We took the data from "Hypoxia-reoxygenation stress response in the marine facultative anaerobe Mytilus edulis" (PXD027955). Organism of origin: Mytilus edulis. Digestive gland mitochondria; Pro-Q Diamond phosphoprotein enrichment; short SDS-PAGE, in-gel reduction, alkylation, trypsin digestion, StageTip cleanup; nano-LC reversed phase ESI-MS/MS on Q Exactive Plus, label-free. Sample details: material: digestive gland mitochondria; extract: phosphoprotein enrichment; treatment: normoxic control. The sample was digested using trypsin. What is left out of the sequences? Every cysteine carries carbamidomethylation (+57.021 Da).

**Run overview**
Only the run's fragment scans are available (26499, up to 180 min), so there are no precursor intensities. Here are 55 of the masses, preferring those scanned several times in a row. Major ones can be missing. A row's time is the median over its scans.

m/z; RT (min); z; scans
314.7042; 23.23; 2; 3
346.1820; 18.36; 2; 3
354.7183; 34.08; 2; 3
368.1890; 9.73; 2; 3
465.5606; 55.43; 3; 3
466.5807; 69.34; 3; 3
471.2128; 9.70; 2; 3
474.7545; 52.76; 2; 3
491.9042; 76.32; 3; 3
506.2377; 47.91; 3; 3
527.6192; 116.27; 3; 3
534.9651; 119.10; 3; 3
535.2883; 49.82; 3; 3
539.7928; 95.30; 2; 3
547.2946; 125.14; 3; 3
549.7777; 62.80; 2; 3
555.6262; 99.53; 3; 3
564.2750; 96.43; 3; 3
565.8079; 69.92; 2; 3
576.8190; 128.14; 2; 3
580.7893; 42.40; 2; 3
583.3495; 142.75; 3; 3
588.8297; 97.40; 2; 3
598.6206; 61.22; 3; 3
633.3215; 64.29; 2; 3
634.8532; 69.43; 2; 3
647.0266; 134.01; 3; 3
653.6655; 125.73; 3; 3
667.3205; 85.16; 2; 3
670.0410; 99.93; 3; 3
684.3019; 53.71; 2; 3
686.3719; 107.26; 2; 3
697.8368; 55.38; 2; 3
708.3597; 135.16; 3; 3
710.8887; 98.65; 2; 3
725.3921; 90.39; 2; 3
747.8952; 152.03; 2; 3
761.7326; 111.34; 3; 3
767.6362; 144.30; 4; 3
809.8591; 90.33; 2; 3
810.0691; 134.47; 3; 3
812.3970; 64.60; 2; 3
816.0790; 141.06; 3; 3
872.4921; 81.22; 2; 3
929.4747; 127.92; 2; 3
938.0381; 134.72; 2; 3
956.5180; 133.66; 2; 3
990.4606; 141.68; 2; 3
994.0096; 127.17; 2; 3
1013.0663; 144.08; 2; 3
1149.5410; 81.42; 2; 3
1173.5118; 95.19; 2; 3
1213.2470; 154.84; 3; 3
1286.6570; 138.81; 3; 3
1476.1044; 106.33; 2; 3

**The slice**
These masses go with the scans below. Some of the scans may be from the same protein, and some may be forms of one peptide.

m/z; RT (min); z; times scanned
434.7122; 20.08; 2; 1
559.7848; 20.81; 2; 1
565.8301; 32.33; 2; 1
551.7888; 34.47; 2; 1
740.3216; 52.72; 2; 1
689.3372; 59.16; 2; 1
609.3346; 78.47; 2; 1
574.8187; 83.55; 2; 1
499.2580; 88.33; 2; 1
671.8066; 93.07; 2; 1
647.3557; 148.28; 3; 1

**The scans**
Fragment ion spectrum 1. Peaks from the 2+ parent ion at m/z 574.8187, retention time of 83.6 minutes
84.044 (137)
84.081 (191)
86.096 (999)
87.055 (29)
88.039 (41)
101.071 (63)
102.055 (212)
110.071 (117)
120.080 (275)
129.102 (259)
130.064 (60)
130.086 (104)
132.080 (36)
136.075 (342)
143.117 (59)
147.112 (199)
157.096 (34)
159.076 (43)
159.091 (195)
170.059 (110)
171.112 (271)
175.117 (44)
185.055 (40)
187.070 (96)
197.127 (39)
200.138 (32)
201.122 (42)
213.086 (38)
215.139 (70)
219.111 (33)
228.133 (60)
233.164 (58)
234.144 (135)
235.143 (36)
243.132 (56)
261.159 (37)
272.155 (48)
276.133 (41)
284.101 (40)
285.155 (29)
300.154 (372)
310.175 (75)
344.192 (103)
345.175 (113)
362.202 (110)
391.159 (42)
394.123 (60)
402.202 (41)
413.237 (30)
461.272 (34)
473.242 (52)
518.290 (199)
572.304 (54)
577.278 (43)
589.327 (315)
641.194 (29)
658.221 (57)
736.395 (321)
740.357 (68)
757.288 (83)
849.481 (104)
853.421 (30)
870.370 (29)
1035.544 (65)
Explained peaks:
84.044  immonium E-H2O
84.081  immonium K-NH3
86.096  immonium L/I
101.071  immonium Q
102.055  immonium E
120.080  immonium F
129.102  y1-H2O
130.086  y1-NH3
143.117  a2
147.112  y1
157.096  internal GV
159.076  internal GE-CO
171.112  b2
187.070  internal GE
200.138  internal VQ-CO
215.139  internal EL-CO
219.111  internal FA
228.133  internal VQ
233.164  internal LF-CO
234.144  y2
243.132  internal EL
261.159  internal LF
276.133  internal FAG
285.155  internal GVQ
300.154  b3
344.192  y3-H2O
345.175  y3-NH3
362.202  y3
413.237  b4
461.272  y4
518.290  y5
572.304  y6-NH3
589.327  y6
736.395  y7
849.481  y8
1035.544  y10
Candidate sequences:
#1 LGELFAGVQSK, 99%
Protein: Peroxisomal multifunctional enzyme type 2 (MEDL_66779, A0A8S3VDI8)

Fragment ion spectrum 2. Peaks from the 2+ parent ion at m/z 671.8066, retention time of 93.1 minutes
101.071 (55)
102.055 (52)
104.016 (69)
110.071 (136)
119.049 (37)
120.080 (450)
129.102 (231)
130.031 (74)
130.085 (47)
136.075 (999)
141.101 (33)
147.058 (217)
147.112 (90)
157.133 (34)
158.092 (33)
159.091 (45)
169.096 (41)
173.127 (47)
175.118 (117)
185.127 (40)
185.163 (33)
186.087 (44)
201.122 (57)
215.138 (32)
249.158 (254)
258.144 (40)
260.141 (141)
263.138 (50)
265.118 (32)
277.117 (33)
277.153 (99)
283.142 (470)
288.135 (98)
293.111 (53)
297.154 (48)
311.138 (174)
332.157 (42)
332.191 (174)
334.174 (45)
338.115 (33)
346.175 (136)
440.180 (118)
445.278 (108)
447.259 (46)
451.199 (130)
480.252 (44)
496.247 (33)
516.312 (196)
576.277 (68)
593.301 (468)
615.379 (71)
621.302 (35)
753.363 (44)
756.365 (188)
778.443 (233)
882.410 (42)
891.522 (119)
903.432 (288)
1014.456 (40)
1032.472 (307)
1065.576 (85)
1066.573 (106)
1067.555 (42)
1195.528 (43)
Explained peaks:
102.055  immonium E
120.080  immonium F
136.075  immonium Y
141.101  internal PA-CO
158.092  y1-NH3
169.096  internal PA
175.118  y1
265.118  internal YE-CO
277.117  internal EF
283.142  a2
293.111  internal YE
297.154  y5++
311.138  b2
332.157  internal YPA
440.180  b3
496.247  y4
576.277  y5-NH3
593.301  y5
756.365  y6
903.432  y7
1014.456  y8-H2O
1032.472  y8
1195.528  y9
Candidate sequences:
#1 FYEFYPAYSR, 99%
Protein: Insulin-like peptide receptor,Discoidin domain-containing receptor 2 (MEDL_51160, A0A8S3TYT1)

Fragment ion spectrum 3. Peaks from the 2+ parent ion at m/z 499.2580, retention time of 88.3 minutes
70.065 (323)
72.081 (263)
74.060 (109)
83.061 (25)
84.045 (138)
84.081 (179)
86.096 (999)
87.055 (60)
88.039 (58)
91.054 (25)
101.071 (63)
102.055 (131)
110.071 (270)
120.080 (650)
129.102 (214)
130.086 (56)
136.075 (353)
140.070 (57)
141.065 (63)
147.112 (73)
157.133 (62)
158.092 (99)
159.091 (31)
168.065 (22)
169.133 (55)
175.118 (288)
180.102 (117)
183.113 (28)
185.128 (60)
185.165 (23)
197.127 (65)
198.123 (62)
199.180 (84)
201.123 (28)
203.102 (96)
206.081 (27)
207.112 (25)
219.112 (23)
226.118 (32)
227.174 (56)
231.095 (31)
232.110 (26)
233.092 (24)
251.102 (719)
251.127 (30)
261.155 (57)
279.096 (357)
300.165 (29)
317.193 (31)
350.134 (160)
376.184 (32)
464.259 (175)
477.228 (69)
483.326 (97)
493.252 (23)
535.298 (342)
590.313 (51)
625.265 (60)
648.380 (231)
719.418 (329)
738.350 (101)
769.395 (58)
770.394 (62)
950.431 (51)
Explained peaks:
86.096  immonium L/I
88.039  a1
120.080  immonium F
136.075  immonium Y
157.133  internal AL-CO
158.092  y1-NH3
175.118  y1
185.128  internal AL
219.112  internal AF
251.102  a2
279.096  b2
300.165  y3-NH3
317.193  y3
350.134  b3
464.259  y4
535.298  y5
648.380  y6
719.418  y7
Candidate sequences:
#1 DYALAFAAR, 99%
Protein: Peroxisomal multifunctional enzyme type 2 (MEDL_66779, A0A8S3VDI8)

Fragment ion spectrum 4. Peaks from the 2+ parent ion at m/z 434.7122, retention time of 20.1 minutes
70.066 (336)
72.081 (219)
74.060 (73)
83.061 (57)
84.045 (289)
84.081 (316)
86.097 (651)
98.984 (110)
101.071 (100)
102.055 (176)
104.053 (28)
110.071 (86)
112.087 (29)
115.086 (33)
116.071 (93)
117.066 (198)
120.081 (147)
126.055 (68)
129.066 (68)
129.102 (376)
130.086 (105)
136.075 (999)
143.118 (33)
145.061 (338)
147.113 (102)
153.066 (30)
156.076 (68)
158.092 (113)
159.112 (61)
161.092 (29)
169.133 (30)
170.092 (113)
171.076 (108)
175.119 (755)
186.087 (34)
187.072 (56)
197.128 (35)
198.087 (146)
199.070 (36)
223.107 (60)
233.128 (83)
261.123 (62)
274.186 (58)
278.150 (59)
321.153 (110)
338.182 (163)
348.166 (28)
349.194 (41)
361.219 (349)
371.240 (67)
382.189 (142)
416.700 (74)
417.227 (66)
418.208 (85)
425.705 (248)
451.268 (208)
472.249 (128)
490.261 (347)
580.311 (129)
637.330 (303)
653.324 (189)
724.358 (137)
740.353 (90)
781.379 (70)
Explained peaks:
84.045  immonium E-H2O
86.097  immonium L/I
102.055  immonium E
112.087  immonium R-NH3
117.066  a2
136.075  immonium Y
145.061  b2
158.092  y1-NH3
175.119  y1
187.072  internal GE
321.153  y2-NH3
338.182  y2
382.189  y7-H2O++
425.705  precursor-H2O++
451.268  y3
580.311  y4
637.330  y5
724.358  y6
781.379  y7
Candidate sequences:
#1 SGSGEIYR, 99%
Protein: Peroxisomal multifunctional enzyme type 2 (MEDL_66779, A0A8S3VDI8)

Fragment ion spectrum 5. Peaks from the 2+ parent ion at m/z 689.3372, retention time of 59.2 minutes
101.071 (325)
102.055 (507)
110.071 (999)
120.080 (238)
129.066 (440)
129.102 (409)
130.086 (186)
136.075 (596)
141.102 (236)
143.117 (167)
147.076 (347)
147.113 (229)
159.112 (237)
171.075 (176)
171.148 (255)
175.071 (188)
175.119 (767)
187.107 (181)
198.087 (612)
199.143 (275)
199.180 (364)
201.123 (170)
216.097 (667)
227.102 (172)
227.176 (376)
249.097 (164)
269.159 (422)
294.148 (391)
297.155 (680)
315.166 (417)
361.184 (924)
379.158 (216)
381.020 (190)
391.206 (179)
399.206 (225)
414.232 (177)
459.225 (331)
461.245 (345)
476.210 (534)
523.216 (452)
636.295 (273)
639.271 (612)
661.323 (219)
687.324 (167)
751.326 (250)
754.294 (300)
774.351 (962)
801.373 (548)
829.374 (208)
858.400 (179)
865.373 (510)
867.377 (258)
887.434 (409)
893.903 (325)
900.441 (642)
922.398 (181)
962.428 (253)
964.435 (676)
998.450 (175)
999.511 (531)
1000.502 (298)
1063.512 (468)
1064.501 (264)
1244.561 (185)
Explained peaks:
101.071  a2
129.066  b2
129.102  y1-H2O
130.086  y1-NH3
147.113  y1
198.087  b3-H2O
216.097  b3
294.148  y2
297.155  b4-H2O
315.166  b4
414.232  b5
523.216  y5
636.295  y6
687.324  y7-CH4SO
751.326  y7
801.373  y8-CH4SO
865.373  y8
900.441  y9-CH4SO
964.435  y9
999.511  y10-CH4SO
1063.512  y10
Candidate sequences:
#1 GASVVVNDLGGDM[Oxidation]K, 99%
Protein: Peroxisomal multifunctional enzyme type 2 (MEDL_66779, A0A8S3VDI8)
Apparently also in the isolation window: YTNILPYDHSR [z=2] - y1 175.119, b3 379.158, y3 399.206, y6 774.351, y7 887.434

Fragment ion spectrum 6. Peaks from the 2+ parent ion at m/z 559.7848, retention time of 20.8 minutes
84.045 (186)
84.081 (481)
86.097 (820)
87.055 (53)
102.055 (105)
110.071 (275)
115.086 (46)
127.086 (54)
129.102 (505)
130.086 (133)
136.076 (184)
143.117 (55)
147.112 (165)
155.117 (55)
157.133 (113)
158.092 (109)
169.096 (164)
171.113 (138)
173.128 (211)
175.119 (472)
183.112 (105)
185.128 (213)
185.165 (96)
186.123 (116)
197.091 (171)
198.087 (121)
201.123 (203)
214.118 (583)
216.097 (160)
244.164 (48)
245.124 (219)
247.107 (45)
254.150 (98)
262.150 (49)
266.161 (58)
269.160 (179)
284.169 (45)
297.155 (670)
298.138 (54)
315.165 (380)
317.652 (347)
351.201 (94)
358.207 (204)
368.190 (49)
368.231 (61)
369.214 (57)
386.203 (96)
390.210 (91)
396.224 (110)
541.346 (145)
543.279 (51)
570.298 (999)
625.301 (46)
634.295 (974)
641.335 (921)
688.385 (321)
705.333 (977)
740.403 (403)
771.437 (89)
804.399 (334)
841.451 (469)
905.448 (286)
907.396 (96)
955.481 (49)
Explained peaks:
87.055  immonium N
158.092  y1-NH3
175.119  y1
186.123  a2
197.091  b2-NH3
198.087  internal AGS-H2O
214.118  b2
216.097  internal AGS
245.124  y2-NH3
262.150  y2
297.155  b3-H2O
298.138  b3-NH3
315.165  b3
317.652  y6++
369.214  internal TVAP
386.203  internal NTVA
390.210  y4
396.224  b4-H2O
570.298  y6-CH4SO
634.295  y6
641.335  y7-CH4SO
705.333  y7
740.403  y8-CH4SO
804.399  y8
841.451  y9-CH4SO
905.448  y9
Candidate sequences:
#1 VNTVAPM[Oxidation]AGSR, 99%
Protein: Peroxisomal multifunctional enzyme type 2 (MEDL_66779, A0A8S3VDI8)

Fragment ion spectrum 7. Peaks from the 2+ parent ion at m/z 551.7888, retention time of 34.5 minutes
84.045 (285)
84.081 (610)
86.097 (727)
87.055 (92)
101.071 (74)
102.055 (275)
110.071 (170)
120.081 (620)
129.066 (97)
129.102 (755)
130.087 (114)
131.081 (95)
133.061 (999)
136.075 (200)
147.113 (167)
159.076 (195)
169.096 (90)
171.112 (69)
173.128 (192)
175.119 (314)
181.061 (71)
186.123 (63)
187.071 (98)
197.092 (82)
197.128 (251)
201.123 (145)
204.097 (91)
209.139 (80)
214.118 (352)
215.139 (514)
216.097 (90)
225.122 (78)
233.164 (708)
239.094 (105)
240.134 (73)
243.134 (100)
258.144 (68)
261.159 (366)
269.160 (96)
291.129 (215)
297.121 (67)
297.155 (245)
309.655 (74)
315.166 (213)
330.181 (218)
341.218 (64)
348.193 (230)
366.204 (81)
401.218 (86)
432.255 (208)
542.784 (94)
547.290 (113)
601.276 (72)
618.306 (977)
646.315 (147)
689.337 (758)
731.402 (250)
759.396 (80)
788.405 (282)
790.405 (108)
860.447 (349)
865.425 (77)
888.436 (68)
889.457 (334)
Against scan 6, the neutral mass is about 15.99 Da lighter. Recurring here: scan 6's b2, b3 and y1. Shifted by that mass, divided by the ion's charge: scan 6's y6 to 618.306, y6++ to 309.655, y7 to 689.337, y8 to 788.405, y9 to 889.457.
Explained peaks:
87.055  immonium N
175.119  y1
186.123  a2
197.092  b2-NH3
214.118  b2
216.097  internal AGS
297.155  b3-H2O
309.655  y6++
315.166  b3
542.784  precursor-H2O++
601.276  y6-NH3
618.306  y6
689.337  y7
788.405  y8
889.457  y9
Candidate sequences:
#1 VNTVAPMAGSR, 99%
Protein: Peroxisomal multifunctional enzyme type 2 (MEDL_66779, A0A8S3VDI8)

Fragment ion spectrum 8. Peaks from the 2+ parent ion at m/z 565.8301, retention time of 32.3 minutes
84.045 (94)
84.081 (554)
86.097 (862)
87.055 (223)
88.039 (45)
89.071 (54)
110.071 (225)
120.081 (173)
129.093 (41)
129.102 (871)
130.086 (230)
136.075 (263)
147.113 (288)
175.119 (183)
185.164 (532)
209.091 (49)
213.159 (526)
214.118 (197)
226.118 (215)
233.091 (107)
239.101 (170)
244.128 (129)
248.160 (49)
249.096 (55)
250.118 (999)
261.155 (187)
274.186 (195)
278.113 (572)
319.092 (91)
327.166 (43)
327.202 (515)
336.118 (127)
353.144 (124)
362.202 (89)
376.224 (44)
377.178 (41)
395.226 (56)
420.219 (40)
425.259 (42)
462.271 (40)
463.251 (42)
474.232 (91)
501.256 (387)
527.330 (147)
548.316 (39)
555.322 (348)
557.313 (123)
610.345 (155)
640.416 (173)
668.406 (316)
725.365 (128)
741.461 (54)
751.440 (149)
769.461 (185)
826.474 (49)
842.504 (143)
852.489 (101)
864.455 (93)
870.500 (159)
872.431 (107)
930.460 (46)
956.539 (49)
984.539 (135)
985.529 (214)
Explained peaks:
84.045  immonium E-H2O
84.081  immonium K-NH3
86.097  immonium L/I
87.055  immonium N
129.102  y1-H2O
130.086  y1-NH3
147.113  y1
244.128  y2-NH3
261.155  y2
362.202  y3
376.224  b7-H2O++
463.251  y4
527.330  a5
555.322  b5
557.313  precursor-NH3++
640.416  a6
668.406  b6
741.461  a7
751.440  b7-H2O
769.461  b7
842.504  a8
852.489  b8-H2O
870.500  b8
956.539  y9-H2O
984.539  b9
Candidate sequences:
#1 REIGVLTTNK, 99%
Protein: ABI2 (MEDL_44648, A0A8S3TDQ9)

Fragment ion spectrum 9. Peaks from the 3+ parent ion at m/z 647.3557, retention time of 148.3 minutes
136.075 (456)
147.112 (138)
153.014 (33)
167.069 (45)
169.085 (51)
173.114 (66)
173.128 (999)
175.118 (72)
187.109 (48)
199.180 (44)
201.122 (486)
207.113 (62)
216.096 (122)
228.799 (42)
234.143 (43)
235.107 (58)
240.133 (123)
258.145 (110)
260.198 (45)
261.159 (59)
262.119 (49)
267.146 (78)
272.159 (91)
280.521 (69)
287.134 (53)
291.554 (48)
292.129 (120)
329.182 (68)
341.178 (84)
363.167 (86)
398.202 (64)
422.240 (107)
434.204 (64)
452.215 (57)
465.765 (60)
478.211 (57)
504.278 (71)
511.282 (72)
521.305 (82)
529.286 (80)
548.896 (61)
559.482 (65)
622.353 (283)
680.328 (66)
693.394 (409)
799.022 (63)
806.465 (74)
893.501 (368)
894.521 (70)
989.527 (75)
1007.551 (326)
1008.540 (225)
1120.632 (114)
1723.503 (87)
Explained peaks:
136.075  immonium Y
147.112  y1
173.128  a2
187.109  internal SV
201.122  b2
207.113  internal AY-CO
216.096  internal TN
235.107  internal AY
240.133  internal ASV-H2O
258.145  internal ASV
260.198  y2
261.159  y4++
262.119  internal NF
272.159  b3
287.134  internal ATN
292.129  internal YQ
329.182  internal ASVA
341.178  b4-H2O
363.167  internal AYQ
434.204  internal ATNF
504.278  y9++
511.282  b6-H2O
521.305  y4
622.353  y5
693.394  y6
806.465  y7
893.501  y8
989.527  y9-H2O
1007.551  y9
1120.632  y10
Candidate sequences:
#1 SLASVAYQINSLATNFLK, 99%
Protein: ABI2 (MEDL_44648, A0A8S3TDQ9)

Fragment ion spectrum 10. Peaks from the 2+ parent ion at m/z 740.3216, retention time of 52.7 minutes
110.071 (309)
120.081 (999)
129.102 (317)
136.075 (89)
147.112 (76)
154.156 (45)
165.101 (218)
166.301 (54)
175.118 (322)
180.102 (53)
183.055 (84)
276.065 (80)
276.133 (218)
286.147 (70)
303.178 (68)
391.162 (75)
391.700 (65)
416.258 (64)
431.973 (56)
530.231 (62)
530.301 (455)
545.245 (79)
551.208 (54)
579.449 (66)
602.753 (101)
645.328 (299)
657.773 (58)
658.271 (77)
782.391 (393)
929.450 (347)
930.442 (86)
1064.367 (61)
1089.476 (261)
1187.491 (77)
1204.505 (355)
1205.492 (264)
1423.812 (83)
Explained peaks:
110.071  immonium H
120.081  immonium F
175.118  y1
276.065  internal DC
276.133  b2
286.147  y2-NH3
303.178  y2
391.162  b3
391.700  y6++
416.258  y3
530.301  y4
545.245  y8++
602.753  y9++
645.328  y5
657.773  y10-H2O++
658.271  y10-NH3++
782.391  y6
929.450  y7
1064.367  b8
1089.476  y8
1187.491  y9-NH3
1204.505  y9
Candidate sequences:
#1 FQDCFHDNIQR, 99%
Protein: Insulin-like peptide receptor,Discoidin domain-containing receptor 2 (MEDL_51160, A0A8S3TYT1)

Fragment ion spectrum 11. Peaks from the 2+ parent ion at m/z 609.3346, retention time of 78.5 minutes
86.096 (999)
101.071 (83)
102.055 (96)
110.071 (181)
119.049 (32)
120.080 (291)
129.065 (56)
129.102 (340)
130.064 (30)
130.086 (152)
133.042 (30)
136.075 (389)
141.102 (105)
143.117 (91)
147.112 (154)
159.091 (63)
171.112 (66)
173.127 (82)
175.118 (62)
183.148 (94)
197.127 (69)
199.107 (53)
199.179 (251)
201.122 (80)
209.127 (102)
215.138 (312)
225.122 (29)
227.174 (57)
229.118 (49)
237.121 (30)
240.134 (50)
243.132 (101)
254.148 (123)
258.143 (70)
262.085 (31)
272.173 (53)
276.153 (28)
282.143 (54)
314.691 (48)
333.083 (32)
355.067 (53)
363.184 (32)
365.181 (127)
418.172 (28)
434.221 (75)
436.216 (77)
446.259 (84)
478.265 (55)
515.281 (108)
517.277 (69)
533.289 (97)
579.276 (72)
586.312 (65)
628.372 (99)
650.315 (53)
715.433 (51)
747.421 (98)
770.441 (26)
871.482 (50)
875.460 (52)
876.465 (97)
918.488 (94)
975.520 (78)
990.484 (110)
Explained peaks:
86.096  immonium L/I
102.055  a1
129.102  y1-H2O
130.086  y1-NH3
147.112  y1
215.138  a2
225.122  b2-H2O
243.132  b2
258.143  y2-H2O
276.153  y2
363.184  y3
434.221  y4
515.281  y5-H2O
533.289  y5
747.421  y7
876.465  y8
975.520  y9
Candidate sequences:
#1 EIVETIVASEK, 99%
Protein: VWFA domain-containing protein (MEDL_5736, A0A8S3Q504)

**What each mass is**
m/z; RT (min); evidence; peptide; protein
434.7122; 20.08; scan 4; SGSGEIYR; Peroxisomal multifunctional enzyme type 2 (A0A8S3VDI8)
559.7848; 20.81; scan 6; VNTVAPM[Oxidation]AGSR; Peroxisomal multifunctional enzyme type 2 (A0A8S3VDI8)
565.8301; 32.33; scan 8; REIGVLTTNK; ABI2 (A0A8S3TDQ9)
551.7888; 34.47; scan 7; VNTVAPMAGSR; Peroxisomal multifunctional enzyme type 2 (A0A8S3VDI8)
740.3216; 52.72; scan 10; FQDCFHDNIQR; Insulin-like peptide receptor,Discoidin domain-containing receptor 2 (A0A8S3TYT1)
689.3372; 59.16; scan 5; GASVVVNDLGGDM[Oxidation]K; Peroxisomal multifunctional enzyme type 2 (A0A8S3VDI8)
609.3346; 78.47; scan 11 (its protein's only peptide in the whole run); EIVETIVASEK; VWFA domain-containing protein (A0A8S3Q504) (rests on one peptide)
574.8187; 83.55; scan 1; LGELFAGVQSK; Peroxisomal multifunctional enzyme type 2 (A0A8S3VDI8)
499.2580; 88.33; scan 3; DYALAFAAR; Peroxisomal multifunctional enzyme type 2 (A0A8S3VDI8)
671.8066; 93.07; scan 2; FYEFYPAYSR; Insulin-like peptide receptor,Discoidin domain-containing receptor 2 (A0A8S3TYT1)
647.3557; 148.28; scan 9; SLASVAYQINSLATNFLK; ABI2 (A0A8S3TDQ9)

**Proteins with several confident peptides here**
- Scans 1, 3, 4, 5, 6 and 7: 5 peptides of Peroxisomal multifunctional enzyme type 2 (MEDL_66779, A0A8S3VDI8). These scans cover residues 24-46, 189-199, 632-639 and 689-699 of its 700 residues.
- Scans 2 and 10: 2 peptides of Insulin-like peptide receptor,Discoidin domain-containing receptor 2 (MEDL_51160, A0A8S3TYT1). These scans cover residues 265-275 and 286-295 of its 510 residues.
- Scans 8 and 9: 2 peptides of ABI2 (MEDL_44648, A0A8S3TDQ9). These scans cover residues 57-74 and 107-116 of its 433 residues.